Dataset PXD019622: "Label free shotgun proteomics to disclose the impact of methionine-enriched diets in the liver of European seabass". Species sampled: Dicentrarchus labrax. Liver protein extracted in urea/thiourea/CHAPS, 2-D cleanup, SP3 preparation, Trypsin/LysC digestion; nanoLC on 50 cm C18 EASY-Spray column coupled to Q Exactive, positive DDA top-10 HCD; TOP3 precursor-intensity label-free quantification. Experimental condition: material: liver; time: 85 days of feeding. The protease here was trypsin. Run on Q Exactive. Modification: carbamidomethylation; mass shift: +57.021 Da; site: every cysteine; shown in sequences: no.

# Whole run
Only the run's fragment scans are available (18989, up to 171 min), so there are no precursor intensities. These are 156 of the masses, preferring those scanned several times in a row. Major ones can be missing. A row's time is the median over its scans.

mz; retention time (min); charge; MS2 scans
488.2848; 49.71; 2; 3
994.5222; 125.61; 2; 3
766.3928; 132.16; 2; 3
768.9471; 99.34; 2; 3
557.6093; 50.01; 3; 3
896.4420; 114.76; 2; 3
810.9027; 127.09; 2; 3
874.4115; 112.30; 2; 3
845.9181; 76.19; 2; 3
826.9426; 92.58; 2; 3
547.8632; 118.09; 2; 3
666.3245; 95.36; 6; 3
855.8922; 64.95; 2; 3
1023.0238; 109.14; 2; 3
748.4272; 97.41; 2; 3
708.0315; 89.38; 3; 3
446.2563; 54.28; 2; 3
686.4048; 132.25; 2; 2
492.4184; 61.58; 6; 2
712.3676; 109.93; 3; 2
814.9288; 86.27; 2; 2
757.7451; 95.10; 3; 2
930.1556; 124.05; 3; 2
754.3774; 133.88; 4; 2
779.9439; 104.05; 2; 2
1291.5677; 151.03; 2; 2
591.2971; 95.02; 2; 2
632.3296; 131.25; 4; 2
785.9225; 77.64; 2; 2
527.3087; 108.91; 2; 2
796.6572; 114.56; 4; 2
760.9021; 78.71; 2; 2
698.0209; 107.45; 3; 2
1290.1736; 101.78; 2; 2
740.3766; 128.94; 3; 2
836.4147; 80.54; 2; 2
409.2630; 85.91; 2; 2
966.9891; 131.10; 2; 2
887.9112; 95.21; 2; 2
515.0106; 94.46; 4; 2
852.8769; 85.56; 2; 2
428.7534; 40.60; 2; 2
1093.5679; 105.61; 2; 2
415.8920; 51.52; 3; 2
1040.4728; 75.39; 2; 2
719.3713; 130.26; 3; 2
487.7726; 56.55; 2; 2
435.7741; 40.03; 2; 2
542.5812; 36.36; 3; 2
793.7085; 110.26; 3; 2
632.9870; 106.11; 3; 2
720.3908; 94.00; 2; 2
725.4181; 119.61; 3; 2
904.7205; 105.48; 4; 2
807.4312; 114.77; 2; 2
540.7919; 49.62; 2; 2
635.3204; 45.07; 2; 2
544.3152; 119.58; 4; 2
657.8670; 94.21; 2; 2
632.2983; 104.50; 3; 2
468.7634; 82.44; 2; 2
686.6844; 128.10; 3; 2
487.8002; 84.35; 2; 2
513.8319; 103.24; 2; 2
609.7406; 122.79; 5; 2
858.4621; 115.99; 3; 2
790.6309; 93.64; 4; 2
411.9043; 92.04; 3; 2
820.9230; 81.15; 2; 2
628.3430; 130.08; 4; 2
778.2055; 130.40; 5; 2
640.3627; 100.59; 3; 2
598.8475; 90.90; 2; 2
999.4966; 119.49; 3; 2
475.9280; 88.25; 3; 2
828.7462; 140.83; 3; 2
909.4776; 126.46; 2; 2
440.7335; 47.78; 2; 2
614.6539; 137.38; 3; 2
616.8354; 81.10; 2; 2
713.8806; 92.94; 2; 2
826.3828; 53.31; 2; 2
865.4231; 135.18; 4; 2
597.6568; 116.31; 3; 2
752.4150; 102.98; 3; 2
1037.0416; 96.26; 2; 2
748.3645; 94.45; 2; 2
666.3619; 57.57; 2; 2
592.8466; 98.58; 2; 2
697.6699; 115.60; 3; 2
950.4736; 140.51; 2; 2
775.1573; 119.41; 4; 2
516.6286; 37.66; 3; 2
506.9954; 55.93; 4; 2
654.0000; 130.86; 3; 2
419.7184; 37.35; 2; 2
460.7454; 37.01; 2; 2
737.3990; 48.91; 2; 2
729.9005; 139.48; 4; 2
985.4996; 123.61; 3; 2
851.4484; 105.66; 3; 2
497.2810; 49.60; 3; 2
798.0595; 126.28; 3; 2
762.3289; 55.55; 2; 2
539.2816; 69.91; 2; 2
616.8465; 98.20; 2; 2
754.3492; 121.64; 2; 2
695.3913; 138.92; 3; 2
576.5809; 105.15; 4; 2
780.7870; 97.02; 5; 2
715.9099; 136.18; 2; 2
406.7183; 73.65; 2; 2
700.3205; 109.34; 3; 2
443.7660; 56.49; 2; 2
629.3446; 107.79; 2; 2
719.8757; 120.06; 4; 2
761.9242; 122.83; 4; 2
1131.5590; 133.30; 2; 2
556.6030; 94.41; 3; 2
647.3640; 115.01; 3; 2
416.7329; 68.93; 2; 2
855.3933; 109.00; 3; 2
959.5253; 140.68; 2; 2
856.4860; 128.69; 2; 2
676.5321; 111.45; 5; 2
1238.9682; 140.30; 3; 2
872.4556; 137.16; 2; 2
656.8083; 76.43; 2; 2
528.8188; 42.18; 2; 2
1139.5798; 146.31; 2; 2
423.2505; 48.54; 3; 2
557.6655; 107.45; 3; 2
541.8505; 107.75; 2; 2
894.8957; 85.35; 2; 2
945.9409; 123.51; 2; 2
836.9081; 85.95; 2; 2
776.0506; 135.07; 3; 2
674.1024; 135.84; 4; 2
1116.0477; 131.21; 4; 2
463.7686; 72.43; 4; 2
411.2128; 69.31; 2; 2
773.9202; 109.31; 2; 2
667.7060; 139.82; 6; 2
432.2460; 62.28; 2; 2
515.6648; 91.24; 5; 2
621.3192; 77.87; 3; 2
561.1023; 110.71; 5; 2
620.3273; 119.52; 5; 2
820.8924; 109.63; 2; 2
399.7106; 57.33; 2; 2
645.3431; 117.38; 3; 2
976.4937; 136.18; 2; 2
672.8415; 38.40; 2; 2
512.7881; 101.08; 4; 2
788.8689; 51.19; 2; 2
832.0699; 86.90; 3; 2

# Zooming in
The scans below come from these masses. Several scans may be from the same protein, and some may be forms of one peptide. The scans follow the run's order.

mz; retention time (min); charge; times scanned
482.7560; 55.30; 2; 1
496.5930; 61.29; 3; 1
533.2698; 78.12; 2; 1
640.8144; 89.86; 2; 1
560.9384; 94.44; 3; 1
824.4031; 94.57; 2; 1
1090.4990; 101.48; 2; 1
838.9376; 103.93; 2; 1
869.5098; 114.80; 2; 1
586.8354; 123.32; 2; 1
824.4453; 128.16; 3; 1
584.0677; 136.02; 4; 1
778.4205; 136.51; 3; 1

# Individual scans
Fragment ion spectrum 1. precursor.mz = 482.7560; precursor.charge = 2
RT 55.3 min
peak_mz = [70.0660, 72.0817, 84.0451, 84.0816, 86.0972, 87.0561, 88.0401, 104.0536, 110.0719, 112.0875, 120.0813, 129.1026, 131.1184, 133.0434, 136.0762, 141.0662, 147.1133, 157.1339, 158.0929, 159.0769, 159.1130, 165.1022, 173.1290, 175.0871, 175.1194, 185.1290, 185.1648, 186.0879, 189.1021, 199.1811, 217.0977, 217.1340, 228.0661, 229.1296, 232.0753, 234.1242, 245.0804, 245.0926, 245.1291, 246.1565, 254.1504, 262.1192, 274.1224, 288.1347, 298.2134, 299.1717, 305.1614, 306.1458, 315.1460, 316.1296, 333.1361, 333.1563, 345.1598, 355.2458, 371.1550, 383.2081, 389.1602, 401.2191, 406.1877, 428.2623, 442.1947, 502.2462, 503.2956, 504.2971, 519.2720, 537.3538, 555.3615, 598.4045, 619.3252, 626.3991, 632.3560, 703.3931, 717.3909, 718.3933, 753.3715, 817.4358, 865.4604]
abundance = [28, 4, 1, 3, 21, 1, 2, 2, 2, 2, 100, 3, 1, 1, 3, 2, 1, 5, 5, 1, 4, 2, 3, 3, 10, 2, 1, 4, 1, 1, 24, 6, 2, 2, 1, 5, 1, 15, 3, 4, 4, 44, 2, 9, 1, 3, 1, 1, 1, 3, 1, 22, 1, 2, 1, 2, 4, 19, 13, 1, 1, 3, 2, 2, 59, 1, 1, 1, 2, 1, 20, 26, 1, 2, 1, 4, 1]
Peak assignments: 175.1194 -> y1 | 246.1565 -> y2 | 406.1877 -> y3 | 519.2720 -> y4 | 632.3560 -> y5 | 703.3931 -> y6 | 817.4358 -> y7 | 262.1192 -> b2 | 333.1563 -> b3 | 158.0929 -> y1-NH3 | 229.1296 -> y2-NH3 | 389.1602 -> y3-NH3 | 502.2462 -> y4-NH3 | 245.0926 -> b2-NH3 | 315.1460 -> b3-H2O | 316.1296 -> b3-NH3 | 234.1242 -> a2 | 305.1614 -> a3 | 157.1339 -> AI-CO internal | 185.1290 -> AI internal | 186.0879 -> NA internal | 232.0753 -> CA internal | 274.1224 -> LC internal | 298.2134 -> AIL internal | 299.1717 -> NAI internal | 345.1598 -> LCA internal | 86.0972 -> L/I immonium | 87.0561 -> N immonium | 112.0875 -> R-NH3 immonium | 120.0813 -> F immonium | 133.0434 -> C(cam) immonium
Top candidate: FNAILCAR
Chance of being right: 0.99
Could also be: none close
From: Annexin (ANXA11B, E6ZHH6)

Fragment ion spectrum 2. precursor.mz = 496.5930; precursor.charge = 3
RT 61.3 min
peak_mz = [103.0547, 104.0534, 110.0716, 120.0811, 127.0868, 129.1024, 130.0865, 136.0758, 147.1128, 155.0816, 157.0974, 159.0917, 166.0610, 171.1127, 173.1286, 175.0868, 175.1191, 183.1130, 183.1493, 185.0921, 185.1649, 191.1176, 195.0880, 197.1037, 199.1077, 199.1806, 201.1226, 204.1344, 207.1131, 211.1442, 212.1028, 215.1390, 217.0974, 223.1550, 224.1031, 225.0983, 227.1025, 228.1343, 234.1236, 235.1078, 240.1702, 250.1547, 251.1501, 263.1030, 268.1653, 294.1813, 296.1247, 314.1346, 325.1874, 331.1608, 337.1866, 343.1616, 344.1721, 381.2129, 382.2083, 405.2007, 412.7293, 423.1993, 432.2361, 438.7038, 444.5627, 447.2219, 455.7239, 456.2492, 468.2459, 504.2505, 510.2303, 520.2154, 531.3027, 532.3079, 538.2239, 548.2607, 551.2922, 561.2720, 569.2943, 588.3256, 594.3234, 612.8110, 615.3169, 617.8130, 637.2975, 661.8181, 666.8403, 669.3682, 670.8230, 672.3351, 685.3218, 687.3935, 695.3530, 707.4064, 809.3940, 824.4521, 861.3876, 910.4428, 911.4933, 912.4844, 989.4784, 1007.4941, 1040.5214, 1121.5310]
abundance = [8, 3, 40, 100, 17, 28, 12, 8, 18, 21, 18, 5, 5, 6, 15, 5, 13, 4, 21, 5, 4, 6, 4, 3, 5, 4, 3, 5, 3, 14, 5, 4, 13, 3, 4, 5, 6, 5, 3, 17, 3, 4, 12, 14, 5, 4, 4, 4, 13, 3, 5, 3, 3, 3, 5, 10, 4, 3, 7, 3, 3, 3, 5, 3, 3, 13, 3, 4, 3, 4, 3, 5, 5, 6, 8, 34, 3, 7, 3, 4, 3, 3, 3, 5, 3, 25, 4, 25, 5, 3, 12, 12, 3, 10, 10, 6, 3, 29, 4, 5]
Peak assignments: 147.1128 -> y1 | 294.1813 -> y2 | 381.2129 -> y3 | 468.2459 -> y4 | 615.3169 -> y5 | 672.3351 -> y6 | 809.3940 -> y7 | 405.2007 -> y7++ | 910.4428 -> y8 | 455.7239 -> y8++ | 1007.4941 -> y9 | 504.2505 -> y9++ | 1121.5310 -> y10 | 561.2720 -> y10++ | 617.8130 -> y11++ | 444.5627 -> y12+++ | 157.0974 -> b2 | 130.0865 -> y1-NH3 | 989.4784 -> y9-H2O | 129.1024 -> a2 | 127.0868 -> GP-CO internal | 155.0816 -> GP internal | 171.1127 -> PT-CO internal | 183.1493 -> PL-CO internal | 195.0880 -> HG internal | 199.1077 -> PT internal | 207.1131 -> FS-CO internal | 211.1442 -> PL internal | 212.1028 -> NP internal | 217.0974 -> FS-H2O internal | 228.1343 -> LN internal | 235.1078 -> FS internal | 268.1653 -> GPL internal | 325.1874 -> PLN internal | 382.2083 -> GPLN internal | 110.0716 -> H immonium | 120.0811 -> F immonium
Top candidate: VGPLNPTHGFSSFK
Chance of being right: 0.99
Could also be: none close
From: Soluble calcium-activated nucleotidase 1 (cant1a, A0A8C4HDH8)
Looks chimeric with: FDSPESHVGVAWR, charge 3, m/z 496.24; its peaks: 175.1191 -> y1 | 263.1030 -> b2 | 432.2361 -> y3 | 531.3027 -> y4 | 588.3256 -> y5 | 687.3935 -> y6 | 824.4521 -> y7 | 1040.5214 -> y9

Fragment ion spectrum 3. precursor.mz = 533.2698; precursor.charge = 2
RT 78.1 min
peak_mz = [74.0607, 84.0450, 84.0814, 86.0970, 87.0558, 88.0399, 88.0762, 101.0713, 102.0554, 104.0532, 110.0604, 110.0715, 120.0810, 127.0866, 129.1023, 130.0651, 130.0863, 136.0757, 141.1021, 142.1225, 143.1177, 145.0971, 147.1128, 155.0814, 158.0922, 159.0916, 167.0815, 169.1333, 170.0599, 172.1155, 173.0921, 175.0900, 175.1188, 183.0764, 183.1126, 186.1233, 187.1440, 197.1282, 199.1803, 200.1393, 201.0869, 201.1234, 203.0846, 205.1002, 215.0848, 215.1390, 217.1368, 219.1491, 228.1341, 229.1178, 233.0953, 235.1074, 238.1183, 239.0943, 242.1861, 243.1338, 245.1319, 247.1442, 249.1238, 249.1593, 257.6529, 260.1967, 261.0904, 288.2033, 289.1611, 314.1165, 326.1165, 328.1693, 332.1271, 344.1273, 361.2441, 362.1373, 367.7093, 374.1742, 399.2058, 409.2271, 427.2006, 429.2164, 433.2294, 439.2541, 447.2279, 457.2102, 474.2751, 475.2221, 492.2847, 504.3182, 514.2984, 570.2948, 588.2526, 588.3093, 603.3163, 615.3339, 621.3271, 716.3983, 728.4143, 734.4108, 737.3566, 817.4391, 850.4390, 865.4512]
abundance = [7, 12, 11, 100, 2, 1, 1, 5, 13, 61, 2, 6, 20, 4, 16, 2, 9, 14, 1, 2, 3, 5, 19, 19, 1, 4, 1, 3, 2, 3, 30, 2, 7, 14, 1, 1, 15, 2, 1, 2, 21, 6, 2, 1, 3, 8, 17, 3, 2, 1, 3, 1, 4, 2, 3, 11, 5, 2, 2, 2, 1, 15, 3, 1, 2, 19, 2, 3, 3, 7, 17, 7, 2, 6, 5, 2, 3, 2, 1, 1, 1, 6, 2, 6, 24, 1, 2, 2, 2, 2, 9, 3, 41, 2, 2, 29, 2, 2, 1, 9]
Peak assignments: 147.1128 -> y1 | 260.1967 -> y2 | 361.2441 -> y3 | 492.2847 -> y4 | 621.3271 -> y5 | 734.4108 -> y6 | 367.7093 -> y6++ | 865.4512 -> y7 | 433.2294 -> y7++ | 201.0869 -> b2 | 332.1271 -> b3 | 129.1023 -> y1-H2O | 130.0863 -> y1-NH3 | 242.1861 -> y2-H2O | 474.2751 -> y4-H2O | 603.3163 -> y5-H2O | 716.3983 -> y6-H2O | 183.0764 -> b2-H2O | 314.1165 -> b3-H2O | 427.2006 -> b4-H2O | 102.0554 -> a1 | 173.0921 -> a2 | 175.0900 -> AM-CO internal | 187.1440 -> TL-CO internal | 197.1282 -> TL-H2O internal | 203.0846 -> AM internal | 205.1002 -> MT-CO internal | 215.0848 -> MT-H2O internal | 215.1390 -> TL internal | 217.1368 -> ML-CO internal | 233.0953 -> MT internal | 243.1338 -> LE internal | 245.1319 -> ML internal | 261.0904 -> EM internal | 344.1273 -> EMT-H2O internal | 362.1373 -> EMT internal | 374.1742 -> MLE internal | 475.2221 -> LEMT internal | 74.0607 -> T immonium | 84.0450 -> E-H2O immonium | 84.0814 -> K-NH3 immonium | 86.0970 -> L/I immonium | 104.0532 -> M immonium
Top candidate: EAMLEMTLK
Chance of being right: 0.99
Could also be: none close
From: Vitellogenin domain-containing protein (apobb.1, A0A8C4GX89)

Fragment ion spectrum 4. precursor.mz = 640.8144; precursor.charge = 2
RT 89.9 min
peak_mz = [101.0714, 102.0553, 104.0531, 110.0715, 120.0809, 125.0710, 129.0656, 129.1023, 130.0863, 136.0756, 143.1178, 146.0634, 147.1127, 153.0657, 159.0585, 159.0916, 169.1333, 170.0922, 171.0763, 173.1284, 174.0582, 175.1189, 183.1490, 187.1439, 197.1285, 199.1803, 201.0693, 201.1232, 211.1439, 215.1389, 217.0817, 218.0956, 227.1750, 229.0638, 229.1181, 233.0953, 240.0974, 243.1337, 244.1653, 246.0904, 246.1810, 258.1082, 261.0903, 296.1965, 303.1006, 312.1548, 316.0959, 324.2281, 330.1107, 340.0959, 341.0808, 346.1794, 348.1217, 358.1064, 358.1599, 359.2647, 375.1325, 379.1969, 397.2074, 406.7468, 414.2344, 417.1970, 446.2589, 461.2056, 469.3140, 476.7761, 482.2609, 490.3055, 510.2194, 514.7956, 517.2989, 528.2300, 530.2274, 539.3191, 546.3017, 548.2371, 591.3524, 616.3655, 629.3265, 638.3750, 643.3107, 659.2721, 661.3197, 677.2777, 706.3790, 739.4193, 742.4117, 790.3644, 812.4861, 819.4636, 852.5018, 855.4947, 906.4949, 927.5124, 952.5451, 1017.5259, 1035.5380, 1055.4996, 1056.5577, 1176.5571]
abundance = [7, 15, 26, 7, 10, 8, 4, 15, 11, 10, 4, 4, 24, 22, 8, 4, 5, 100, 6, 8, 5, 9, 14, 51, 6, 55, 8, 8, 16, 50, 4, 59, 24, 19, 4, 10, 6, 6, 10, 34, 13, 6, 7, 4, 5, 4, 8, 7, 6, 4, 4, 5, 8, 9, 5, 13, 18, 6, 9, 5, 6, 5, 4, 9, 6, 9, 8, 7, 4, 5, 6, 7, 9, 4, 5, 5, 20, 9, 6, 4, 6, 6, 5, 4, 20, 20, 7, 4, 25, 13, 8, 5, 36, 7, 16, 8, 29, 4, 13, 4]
Peak assignments: 147.1127 -> y1 | 246.1810 -> y2 | 359.2647 -> y3 | 490.3055 -> y4 | 591.3524 -> y5 | 706.3790 -> y6 | 819.4636 -> y7 | 906.4949 -> y8 | 1035.5380 -> y9 | 246.0904 -> b2 | 375.1325 -> b3 | 129.1023 -> y1-H2O | 130.0863 -> y1-NH3 | 1017.5259 -> y9-H2O | 229.0638 -> b2-NH3 | 358.1064 -> b3-NH3 | 218.0956 -> a2 | 330.1107 -> MES-H2O internal | 346.1794 -> TML internal | 348.1217 -> MES internal | 417.1970 -> SLDT internal | 461.2056 -> MESL internal | 102.0553 -> E immonium | 104.0531 -> M immonium
Top candidate: NMESLDTMLVK
Chance of being right: 0.99
Could also be: none close
From: Vitellogenin domain-containing protein (apobb.1, A0A8C4GX89)

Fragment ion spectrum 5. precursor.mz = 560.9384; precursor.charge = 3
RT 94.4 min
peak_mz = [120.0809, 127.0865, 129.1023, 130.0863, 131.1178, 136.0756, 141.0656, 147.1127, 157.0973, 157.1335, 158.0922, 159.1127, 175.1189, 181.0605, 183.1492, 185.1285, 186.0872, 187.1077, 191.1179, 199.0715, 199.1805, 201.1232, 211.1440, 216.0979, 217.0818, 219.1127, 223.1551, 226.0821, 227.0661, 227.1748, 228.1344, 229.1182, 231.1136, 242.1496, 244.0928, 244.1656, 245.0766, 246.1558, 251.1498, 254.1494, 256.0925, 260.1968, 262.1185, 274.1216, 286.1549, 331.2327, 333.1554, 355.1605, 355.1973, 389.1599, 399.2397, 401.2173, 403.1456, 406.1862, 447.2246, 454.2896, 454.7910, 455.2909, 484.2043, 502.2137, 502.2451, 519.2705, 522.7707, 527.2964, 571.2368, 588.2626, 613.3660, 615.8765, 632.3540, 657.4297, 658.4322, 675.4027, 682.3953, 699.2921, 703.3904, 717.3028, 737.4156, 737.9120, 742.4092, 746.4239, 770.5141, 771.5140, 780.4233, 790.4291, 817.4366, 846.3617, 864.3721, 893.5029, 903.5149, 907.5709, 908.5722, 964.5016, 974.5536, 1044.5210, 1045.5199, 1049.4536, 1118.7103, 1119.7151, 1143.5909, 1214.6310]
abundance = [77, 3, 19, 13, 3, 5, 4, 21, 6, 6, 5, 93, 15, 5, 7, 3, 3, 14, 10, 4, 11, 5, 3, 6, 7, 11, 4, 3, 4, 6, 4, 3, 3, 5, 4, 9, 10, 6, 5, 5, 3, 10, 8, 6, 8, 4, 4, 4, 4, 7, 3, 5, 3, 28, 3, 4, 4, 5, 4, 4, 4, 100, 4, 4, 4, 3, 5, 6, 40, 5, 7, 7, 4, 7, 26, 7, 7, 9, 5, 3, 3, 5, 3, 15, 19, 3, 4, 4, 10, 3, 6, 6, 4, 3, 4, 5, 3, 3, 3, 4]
Against scan 1, this peptide measures about 716.30 Da heavier. Shared peaks include that scan's y1, y2, y3, y4, y5, y6 and y7. Moved by the same mass: scan 1's b3 to 1049.4536 (b10 here).
Peak assignments: 175.1189 -> y1 | 246.1558 -> y2 | 406.1862 -> y3 | 519.2705 -> y4 | 632.3540 -> y5 | 703.3904 -> y6 | 817.4366 -> y7 | 964.5016 -> y8 | 157.0973 -> b2 | 502.2137 -> b5 | 717.3028 -> b7 | 864.3721 -> b8 | 1049.4536 -> b10 | 158.0922 -> y1-NH3 | 389.1599 -> y3-NH3 | 502.2451 -> y4-NH3 | 355.1605 -> b4-H2O | 484.2043 -> b5-H2O | 571.2368 -> b6-H2O | 699.2921 -> b7-H2O | 846.3617 -> b8-H2O | 129.1023 -> a2 | 157.1335 -> AI-CO internal | 185.1285 -> AI internal | 186.0872 -> NA internal | 199.0715 -> TD-H2O internal | 199.1805 -> IL-CO internal | 216.0979 -> SQ internal | 217.0818 -> TD internal | 227.0661 -> DE-H2O internal | 227.1748 -> IL internal | 245.0766 -> DE internal | 262.1185 -> FN internal | 274.1216 -> LC internal | 333.1554 -> FNA internal | 403.1456 -> GTDE internal | 120.0809 -> F immonium
Top candidate: VGTDESQFNAILCAR
Chance of being right: 0.99
Could also be: none close
From: Annexin (ANXA11B, E6ZHH6)

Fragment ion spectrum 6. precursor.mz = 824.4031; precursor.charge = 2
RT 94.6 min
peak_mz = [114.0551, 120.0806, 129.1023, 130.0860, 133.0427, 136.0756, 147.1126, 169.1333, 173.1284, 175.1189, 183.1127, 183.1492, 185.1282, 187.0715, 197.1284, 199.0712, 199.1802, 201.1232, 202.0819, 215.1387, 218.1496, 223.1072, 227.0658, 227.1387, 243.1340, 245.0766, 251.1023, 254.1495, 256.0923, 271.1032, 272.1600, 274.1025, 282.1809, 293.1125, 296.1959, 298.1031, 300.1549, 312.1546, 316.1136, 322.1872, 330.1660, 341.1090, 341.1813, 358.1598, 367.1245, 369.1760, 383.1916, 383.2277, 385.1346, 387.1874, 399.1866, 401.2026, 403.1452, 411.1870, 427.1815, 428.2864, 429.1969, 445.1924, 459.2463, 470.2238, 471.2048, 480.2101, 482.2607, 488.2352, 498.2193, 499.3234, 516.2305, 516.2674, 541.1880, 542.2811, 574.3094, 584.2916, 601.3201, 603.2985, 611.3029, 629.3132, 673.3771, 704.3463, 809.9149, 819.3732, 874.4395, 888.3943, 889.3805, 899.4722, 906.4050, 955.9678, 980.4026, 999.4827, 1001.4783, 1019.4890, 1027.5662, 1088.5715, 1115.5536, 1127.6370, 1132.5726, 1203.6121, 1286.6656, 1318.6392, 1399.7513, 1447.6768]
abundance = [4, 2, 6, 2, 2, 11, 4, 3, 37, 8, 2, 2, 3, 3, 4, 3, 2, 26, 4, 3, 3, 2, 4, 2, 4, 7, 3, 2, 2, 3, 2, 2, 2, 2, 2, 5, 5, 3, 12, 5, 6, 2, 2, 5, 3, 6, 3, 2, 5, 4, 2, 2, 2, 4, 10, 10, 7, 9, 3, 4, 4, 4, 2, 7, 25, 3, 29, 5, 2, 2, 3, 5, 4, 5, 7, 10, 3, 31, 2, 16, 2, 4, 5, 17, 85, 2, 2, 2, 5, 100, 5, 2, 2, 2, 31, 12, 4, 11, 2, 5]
Peak assignments: 175.1189 -> y1 | 322.1872 -> y2 | 459.2463 -> y3 | 516.2674 -> y4 | 603.2985 -> y5 | 704.3463 -> y6 | 819.3732 -> y7 | 906.4050 -> y8 | 1019.4890 -> y9 | 1132.5726 -> y10 | 1203.6121 -> y11 | 1318.6392 -> y12 | 1447.6768 -> y13 | 201.1232 -> b2 | 330.1660 -> b3 | 445.1924 -> b4 | 516.2305 -> b5 | 629.3132 -> b6 | 888.3943 -> y8-H2O | 889.3805 -> y8-NH3 | 1001.4783 -> y9-H2O | 1115.5536 -> y10-NH3 | 183.1127 -> b2-H2O | 312.1546 -> b3-H2O | 427.1815 -> b4-H2O | 498.2193 -> b5-H2O | 611.3029 -> b6-H2O | 173.1284 -> a2 | 488.2352 -> a5 | 601.3201 -> a6 | 185.1282 -> AI internal | 187.0715 -> DA internal | 215.1387 -> LE-CO internal | 227.0658 -> ED-H2O internal | 243.1340 -> LE internal | 245.0766 -> ED internal | 298.1031 -> EDA-H2O internal | 300.1549 -> DAI internal | 316.1136 -> EDA internal | 358.1598 -> LED internal | 429.1969 -> LEDA internal | 120.0806 -> F immonium
Top candidate: SLEDAIISDTSGHFR
Chance of being right: 0.99
Could also be: none close
From: Annexin (ANXA11B, E6ZHH6)

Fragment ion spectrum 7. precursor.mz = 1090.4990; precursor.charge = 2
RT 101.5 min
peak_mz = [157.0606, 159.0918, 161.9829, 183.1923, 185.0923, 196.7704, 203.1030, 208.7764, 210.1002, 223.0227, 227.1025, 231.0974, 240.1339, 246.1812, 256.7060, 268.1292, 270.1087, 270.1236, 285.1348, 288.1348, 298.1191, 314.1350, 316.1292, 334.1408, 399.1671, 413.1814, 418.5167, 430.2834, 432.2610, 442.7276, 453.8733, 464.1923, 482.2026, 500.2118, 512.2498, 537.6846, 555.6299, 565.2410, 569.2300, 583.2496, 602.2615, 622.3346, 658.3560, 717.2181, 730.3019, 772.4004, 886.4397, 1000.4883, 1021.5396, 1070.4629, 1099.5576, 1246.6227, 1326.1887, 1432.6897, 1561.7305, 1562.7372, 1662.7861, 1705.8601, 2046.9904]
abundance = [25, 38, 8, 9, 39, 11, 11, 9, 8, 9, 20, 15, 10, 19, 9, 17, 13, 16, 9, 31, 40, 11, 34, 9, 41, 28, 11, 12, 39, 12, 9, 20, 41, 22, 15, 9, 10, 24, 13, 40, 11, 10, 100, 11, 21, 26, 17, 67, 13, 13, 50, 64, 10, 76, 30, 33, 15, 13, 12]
Peak assignments: 246.1812 -> y2 | 432.2610 -> y3 | 658.3560 -> y5 | 772.4004 -> y6 | 886.4397 -> y7 | 1000.4883 -> y8 | 1099.5576 -> y9 | 1246.6227 -> y10 | 1432.6897 -> y12 | 1561.7305 -> y13 | 1662.7861 -> y14 | 316.1292 -> b2 | 298.1191 -> b2-H2O | 399.1671 -> b3-H2O | 500.2118 -> b4-H2O | 730.3019 -> b6-H2O | 288.1348 -> a2 | 185.0923 -> TT-H2O internal | 203.1030 -> TT internal | 227.1025 -> PE internal | 231.0974 -> TE internal | 334.1408 -> GEF internal | 413.1814 -> PEW internal | 512.2498 -> PEWV internal | 159.0918 -> W immonium | 1562.7372 -> y13 isotope
Top candidate: EWTTTEGEFVNNNPEWVK
Chance of being right: 0.99
Could also be: none close
From: Soluble calcium-activated nucleotidase 1 (cant1a, A0A8C4HDH8)

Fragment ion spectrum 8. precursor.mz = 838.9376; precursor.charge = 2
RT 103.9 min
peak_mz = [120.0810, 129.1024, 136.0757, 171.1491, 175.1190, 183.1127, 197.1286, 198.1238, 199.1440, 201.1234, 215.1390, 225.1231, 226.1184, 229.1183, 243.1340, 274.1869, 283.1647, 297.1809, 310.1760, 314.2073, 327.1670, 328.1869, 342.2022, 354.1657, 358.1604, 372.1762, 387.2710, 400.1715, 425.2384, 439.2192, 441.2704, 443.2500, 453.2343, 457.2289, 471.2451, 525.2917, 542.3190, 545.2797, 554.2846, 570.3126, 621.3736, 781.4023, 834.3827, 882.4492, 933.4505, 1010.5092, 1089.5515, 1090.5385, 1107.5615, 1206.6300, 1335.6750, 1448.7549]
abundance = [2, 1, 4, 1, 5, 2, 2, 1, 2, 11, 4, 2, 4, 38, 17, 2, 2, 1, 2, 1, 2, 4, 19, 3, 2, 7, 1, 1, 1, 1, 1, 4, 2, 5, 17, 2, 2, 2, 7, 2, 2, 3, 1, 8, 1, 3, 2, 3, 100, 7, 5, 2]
Peak assignments: 175.1190 -> y1 | 274.1869 -> y2 | 387.2710 -> y3 | 621.3736 -> y5 | 781.4023 -> y6 | 882.4492 -> y7 | 1010.5092 -> y8 | 1107.5615 -> y9 | 554.2846 -> y9++ | 1206.6300 -> y10 | 1335.6750 -> y11 | 1448.7549 -> y12 | 229.1183 -> b2 | 342.2022 -> b3 | 471.2451 -> b4 | 570.3126 -> b5 | 1089.5515 -> y9-H2O | 1090.5385 -> y9-NH3 | 545.2797 -> y9-H2O++ | 453.2343 -> b4-H2O | 201.1234 -> a2 | 314.2073 -> a3 | 443.2500 -> a4 | 542.3190 -> a5 | 197.1286 -> VP internal | 198.1238 -> PQ-CO internal | 215.1390 -> EI-CO internal | 225.1231 -> EI-H2O internal | 226.1184 -> PQ internal | 243.1340 -> EI internal | 327.1670 -> PQT internal | 354.1657 -> EIE-H2O internal | 372.1762 -> EIE internal | 120.0810 -> F immonium
Top candidate: VEIEVPQTCSFIVR
Chance of being right: 0.99
Could also be: none close
From: Vitellogenin domain-containing protein (apobb.1, A0A8C4GX89)

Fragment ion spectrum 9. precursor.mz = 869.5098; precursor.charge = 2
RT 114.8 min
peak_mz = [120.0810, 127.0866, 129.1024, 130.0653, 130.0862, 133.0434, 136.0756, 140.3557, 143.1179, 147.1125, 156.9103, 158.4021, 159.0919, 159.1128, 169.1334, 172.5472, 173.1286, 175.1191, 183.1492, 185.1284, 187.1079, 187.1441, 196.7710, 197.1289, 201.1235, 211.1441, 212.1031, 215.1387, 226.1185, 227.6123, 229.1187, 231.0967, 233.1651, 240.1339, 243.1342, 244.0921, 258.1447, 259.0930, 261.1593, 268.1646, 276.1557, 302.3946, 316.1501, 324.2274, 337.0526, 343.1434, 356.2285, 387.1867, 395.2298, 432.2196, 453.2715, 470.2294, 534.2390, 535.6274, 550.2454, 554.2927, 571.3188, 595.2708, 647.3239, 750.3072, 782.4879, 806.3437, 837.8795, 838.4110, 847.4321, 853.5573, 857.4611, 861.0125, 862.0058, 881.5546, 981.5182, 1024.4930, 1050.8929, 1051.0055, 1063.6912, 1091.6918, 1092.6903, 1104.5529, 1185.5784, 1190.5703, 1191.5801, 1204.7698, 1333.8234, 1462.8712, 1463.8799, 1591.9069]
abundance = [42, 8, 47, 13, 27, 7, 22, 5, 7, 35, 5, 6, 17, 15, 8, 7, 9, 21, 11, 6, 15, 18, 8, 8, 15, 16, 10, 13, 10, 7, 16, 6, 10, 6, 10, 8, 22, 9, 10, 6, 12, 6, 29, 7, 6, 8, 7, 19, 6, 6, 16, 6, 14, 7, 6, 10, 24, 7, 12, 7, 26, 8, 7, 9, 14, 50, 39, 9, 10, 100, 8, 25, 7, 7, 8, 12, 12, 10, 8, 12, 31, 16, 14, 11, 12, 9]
Peak assignments: 147.1125 -> y1 | 276.1557 -> y2 | 534.2390 -> y4 | 647.3239 -> y5 | 857.4611 -> y7 | 782.4879 -> b8 | 881.5546 -> b9 | 1091.6918 -> b11 | 1204.7698 -> b12 | 1333.8234 -> b13 | 1462.8712 -> b14 | 1591.9069 -> b15 | 129.1024 -> y1-H2O | 130.0862 -> y1-NH3 | 258.1447 -> y2-H2O | 387.1867 -> y3-H2O | 853.5573 -> a9 | 1063.6912 -> a11 | 268.1646 -> AVP internal | 324.2274 -> PLL internal | 453.2715 -> PLLE internal | 1092.6903 -> b11 isotope | 1463.8799 -> b14 isotope
Top candidate: RGIISALAVPLLEEEK
Chance of being right: 0.90
Could also be: none close
From: Vitellogenin domain-containing protein (apobb.1, A0A8C4GX89)

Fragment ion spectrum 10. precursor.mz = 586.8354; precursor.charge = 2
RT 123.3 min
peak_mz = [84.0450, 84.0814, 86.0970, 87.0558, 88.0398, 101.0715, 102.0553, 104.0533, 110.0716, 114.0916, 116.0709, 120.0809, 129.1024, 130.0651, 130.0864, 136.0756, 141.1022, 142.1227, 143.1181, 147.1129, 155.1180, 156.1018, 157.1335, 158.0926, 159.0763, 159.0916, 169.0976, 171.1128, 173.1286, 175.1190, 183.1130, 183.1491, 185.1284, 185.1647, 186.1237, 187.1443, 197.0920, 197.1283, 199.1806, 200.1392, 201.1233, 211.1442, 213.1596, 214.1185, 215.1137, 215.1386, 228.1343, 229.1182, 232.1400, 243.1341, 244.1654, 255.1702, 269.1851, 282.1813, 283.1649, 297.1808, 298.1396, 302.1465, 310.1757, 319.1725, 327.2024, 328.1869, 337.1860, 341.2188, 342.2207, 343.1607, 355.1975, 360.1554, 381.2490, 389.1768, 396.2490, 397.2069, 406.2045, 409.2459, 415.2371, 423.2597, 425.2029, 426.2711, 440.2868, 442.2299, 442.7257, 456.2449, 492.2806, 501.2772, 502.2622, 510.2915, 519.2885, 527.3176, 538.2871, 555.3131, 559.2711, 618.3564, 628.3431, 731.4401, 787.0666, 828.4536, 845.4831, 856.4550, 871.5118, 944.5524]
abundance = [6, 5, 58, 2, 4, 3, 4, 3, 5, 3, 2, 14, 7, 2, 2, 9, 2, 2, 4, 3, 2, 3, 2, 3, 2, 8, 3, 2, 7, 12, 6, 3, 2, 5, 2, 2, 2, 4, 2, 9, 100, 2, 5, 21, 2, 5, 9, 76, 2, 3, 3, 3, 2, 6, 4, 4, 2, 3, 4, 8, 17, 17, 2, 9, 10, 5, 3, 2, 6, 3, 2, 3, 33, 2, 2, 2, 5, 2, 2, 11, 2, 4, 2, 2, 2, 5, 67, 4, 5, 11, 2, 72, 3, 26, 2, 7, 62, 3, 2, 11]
Peak assignments: 175.1190 -> y1 | 232.1400 -> y2 | 319.1725 -> y3 | 406.2045 -> y4 | 519.2885 -> y5 | 618.3564 -> y6 | 731.4401 -> y7 | 845.4831 -> y8 | 944.5524 -> y9 | 229.1182 -> b2 | 328.1869 -> b3 | 442.2299 -> b4 | 555.3131 -> b5 | 158.0926 -> y1-NH3 | 215.1137 -> y2-NH3 | 302.1465 -> y3-NH3 | 389.1768 -> y4-NH3 | 501.2772 -> y5-H2O | 502.2622 -> y5-NH3 | 828.4536 -> y8-NH3 | 310.1757 -> b3-H2O | 425.2029 -> b4-NH3 | 538.2871 -> b5-NH3 | 88.0398 -> a1 | 201.1233 -> a2 | 527.3176 -> a5 | 185.1647 -> LV-CO internal | 186.1237 -> VN-CO internal | 200.1392 -> NL-CO internal | 213.1596 -> LV internal | 214.1185 -> VN internal | 228.1343 -> NL internal | 327.2024 -> LVN internal | 426.2711 -> VNLV internal | 440.2868 -> LVNL internal | 86.0970 -> L/I immonium | 87.0558 -> N immonium
Top candidate: DLVNLVLSSGR
Chance of being right: 0.99
Could also be: none close
From: Vitellogenin domain-containing protein (apobb.1, A0A8C4GX89)

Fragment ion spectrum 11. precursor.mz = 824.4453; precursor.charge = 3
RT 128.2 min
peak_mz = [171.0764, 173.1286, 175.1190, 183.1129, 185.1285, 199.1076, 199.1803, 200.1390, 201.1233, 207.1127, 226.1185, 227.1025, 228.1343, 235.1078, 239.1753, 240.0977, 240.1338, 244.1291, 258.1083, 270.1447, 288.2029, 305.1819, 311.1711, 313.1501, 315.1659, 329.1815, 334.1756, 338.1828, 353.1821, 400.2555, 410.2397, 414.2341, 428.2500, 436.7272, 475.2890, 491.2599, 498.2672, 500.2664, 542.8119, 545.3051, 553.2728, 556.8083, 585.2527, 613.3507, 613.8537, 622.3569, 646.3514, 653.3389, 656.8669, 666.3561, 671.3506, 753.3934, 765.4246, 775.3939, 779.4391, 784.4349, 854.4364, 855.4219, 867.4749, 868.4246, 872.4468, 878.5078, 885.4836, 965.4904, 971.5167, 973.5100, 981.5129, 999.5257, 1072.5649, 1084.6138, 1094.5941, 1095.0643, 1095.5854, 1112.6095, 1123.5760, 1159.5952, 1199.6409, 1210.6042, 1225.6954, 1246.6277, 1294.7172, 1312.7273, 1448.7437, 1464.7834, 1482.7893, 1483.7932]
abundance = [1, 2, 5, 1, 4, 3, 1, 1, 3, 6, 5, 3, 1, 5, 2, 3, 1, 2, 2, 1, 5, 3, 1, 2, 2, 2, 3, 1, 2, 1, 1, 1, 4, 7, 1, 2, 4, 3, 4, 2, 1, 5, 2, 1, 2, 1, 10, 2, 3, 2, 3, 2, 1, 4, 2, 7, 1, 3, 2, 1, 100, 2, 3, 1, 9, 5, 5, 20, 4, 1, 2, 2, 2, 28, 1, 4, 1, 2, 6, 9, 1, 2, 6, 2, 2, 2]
Peak assignments: 175.1190 -> y1 | 288.2029 -> y2 | 545.3051 -> y4 | 646.3514 -> y5 | 775.3939 -> y6 | 872.4468 -> y7 | 436.7272 -> y7++ | 971.5167 -> y8 | 1072.5649 -> y9 | 1159.5952 -> y10 | 1246.6277 -> y11 | 235.1078 -> b2 | 334.1756 -> b3 | 671.3506 -> b6 | 784.4349 -> b7 | 885.4836 -> b8 | 999.5257 -> b9 | 500.2664 -> b9++ | 1112.6095 -> b10 | 556.8083 -> b10++ | 1225.6954 -> b11 | 613.3507 -> b11++ | 1312.7273 -> b12 | 656.8669 -> b12++ | 315.1659 -> y5-NH3++ | 854.4364 -> y7-H2O | 855.4219 -> y7-NH3 | 653.3389 -> b6-H2O | 867.4749 -> b8-H2O | 981.5129 -> b9-H2O | 491.2599 -> b9-H2O++ | 1094.5941 -> b10-H2O | 1095.5854 -> b10-NH3 | 1294.7172 -> b12-H2O | 1482.7893 -> b14-H2O | 207.1127 -> a2 | 1084.6138 -> a10 | 173.1286 -> IS-CO internal | 183.1129 -> IS-H2O internal | 199.1076 -> PE-CO internal | 200.1390 -> NI-CO internal | 201.1233 -> IS internal | 227.1025 -> PE internal | 228.1343 -> NI internal | 240.0977 -> QE-H2O internal | 258.1083 -> QE internal | 311.1711 -> ITN-H2O internal | 329.1815 -> ITN internal | 338.1828 -> ISH internal | 428.2500 -> NILS internal | 585.2527 -> PETQE internal | 613.8537 -> b11++ isotope | 1483.7932 -> b14-H2O isotope
Top candidate: SFVISHITNILSSTVPETQELR
Chance of being right: 0.99
Could also be: none close
From: Vitellogenin domain-containing protein (apobb.1, A0A8C4GX89)

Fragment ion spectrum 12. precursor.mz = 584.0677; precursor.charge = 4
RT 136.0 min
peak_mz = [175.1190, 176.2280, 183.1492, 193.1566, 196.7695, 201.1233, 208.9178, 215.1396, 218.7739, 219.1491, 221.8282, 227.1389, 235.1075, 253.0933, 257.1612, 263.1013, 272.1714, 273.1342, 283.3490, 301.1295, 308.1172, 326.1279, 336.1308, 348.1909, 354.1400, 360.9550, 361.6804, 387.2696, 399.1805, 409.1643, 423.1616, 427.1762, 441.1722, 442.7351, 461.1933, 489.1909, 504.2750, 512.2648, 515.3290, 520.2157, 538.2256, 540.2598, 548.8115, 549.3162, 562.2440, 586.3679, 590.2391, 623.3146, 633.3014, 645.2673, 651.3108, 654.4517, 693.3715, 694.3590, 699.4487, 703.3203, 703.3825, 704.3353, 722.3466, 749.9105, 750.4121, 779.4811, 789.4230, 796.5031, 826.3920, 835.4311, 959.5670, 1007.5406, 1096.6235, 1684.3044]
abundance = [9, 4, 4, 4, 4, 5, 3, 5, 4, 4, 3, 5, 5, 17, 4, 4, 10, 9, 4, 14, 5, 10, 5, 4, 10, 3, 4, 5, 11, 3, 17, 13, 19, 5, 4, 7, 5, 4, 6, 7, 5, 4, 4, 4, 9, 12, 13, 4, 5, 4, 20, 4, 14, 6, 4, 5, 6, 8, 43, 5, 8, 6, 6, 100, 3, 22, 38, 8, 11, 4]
Peak assignments: 175.1190 -> y1 | 387.2696 -> y3 | 515.3290 -> y4 | 586.3679 -> y5 | 699.4487 -> y6 | 796.5031 -> y7 | 959.5670 -> y8 | 1096.6235 -> y9 | 548.8115 -> y9++ | 693.3715 -> y12++ | 749.9105 -> y13++ | 253.0933 -> b2 | 354.1400 -> b3 | 441.1722 -> b4 | 538.2256 -> b5 | 651.3108 -> b6 | 722.3466 -> b7 | 361.6804 -> b7++ | 835.4311 -> b8 | 257.1612 -> y2-NH3 | 779.4811 -> y7-NH3 | 336.1308 -> b3-H2O | 423.1616 -> b4-H2O | 520.2157 -> b5-H2O | 633.3014 -> b6-H2O | 704.3353 -> b7-H2O | 623.3146 -> a6 | 215.1396 -> IT internal | 273.1342 -> HY-CO internal | 301.1295 -> HY internal | 326.1279 -> GMH internal | 427.1762 -> TGMH internal | 489.1909 -> GMHY internal | 549.3162 -> y9++ isotope | 750.4121 -> y13++ isotope
Top candidate: DHTSPLALITGMHYPLAQLVR
Chance of being right: 0.99
Could also be: none close
From: Vitellogenin domain-containing protein (apobb.1, A0A8C4GX89)

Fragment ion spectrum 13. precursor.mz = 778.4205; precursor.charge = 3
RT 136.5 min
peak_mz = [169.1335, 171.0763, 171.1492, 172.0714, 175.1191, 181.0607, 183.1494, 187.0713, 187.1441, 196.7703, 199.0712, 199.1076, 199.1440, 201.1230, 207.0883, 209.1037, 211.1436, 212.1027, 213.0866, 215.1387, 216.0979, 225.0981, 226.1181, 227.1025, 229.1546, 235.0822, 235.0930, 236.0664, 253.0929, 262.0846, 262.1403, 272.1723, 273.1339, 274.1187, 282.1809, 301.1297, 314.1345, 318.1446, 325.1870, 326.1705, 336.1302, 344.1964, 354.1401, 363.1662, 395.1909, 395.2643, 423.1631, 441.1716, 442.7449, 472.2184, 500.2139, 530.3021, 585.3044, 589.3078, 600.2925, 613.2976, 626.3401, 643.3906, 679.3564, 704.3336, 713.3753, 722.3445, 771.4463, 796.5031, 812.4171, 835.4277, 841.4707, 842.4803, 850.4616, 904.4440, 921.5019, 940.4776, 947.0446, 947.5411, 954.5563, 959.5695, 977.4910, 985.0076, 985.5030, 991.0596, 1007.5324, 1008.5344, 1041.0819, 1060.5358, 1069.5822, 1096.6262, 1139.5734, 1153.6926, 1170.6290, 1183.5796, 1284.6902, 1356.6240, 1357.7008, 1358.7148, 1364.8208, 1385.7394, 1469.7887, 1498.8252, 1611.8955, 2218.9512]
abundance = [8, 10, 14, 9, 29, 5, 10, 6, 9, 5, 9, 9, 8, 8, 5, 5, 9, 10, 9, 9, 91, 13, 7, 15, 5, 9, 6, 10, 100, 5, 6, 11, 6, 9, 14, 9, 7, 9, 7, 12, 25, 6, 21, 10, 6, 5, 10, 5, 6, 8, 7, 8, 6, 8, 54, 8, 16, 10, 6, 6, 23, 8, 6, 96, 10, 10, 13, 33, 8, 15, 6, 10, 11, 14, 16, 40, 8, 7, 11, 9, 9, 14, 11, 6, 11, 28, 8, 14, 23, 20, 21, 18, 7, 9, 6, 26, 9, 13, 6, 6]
The same neutral mass as scan 12, in a different charge state and at about the same time. Recurring here: that scan's b3, b4, b7, b8, y1, y7, y8 and y9.
Peak assignments: 175.1191 -> y1 | 796.5031 -> y7 | 959.5695 -> y8 | 1096.6262 -> y9 | 1284.6902 -> y11 | 1385.7394 -> y12 | 1498.8252 -> y13 | 1611.8955 -> y14 | 947.0446 -> y17++ | 1041.0819 -> y19++ | 253.0929 -> b2 | 354.1401 -> b3 | 441.1716 -> b4 | 722.3445 -> b7 | 835.4277 -> b8 | 235.0822 -> b2-H2O | 336.1302 -> b3-H2O | 423.1631 -> b4-H2O | 704.3336 -> b7-H2O | 225.0981 -> a2 | 282.1809 -> PLA internal | 395.2643 -> PLAL internal | 947.5411 -> y17++ isotope
Top candidate: DHTSPLALITGMHYPLAQLVR
Chance of being right: 0.99
Could also be: none close
From: Vitellogenin domain-containing protein (apobb.1, A0A8C4GX89)

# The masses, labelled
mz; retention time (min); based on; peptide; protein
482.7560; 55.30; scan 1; FNAILCAR; ANXA11B
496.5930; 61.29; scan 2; VGPLNPTHGFSSFK; cant1a
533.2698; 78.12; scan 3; EAMLEMTLK; apobb.1
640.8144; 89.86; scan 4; NMESLDTMLVK; apobb.1
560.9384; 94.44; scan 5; VGTDESQFNAILCAR; ANXA11B
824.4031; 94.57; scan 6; SLEDAIISDTSGHFR; ANXA11B
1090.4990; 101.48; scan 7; EWTTTEGEFVNNNPEWVK; cant1a
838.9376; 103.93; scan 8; VEIEVPQTCSFIVR; apobb.1
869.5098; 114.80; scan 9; RGIISALAVPLLEEEK; apobb.1
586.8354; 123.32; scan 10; DLVNLVLSSGR; apobb.1
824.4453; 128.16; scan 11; SFVISHITNILSSTVPETQELR; apobb.1
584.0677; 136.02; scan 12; DHTSPLALITGMHYPLAQLVR; apobb.1
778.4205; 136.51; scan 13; DHTSPLALITGMHYPLAQLVR; apobb.1

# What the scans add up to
- Scans 1, 5 and 6: 3 peptides of Annexin (ANXA11B, E6ZHH6). These scans cover residues 320-334 and 371-385 of its 504 residues.
- Scans 2 and 7: 2 peptides of Soluble calcium-activated nucleotidase 1 (cant1a, A0A8C4HDH8). These scans cover residues 258-275 and 361-374 of its 427 residues.
- Scans 3, 4, 8, 9, 10, 11, 12 and 13: 7 peptides of Vitellogenin domain-containing protein (apobb.1, A0A8C4GX89). These scans cover residues 68-81, 146-161, 205-225, 574-595, 640-648, 2321-2331 and 3686-3696 of its 3807 residues.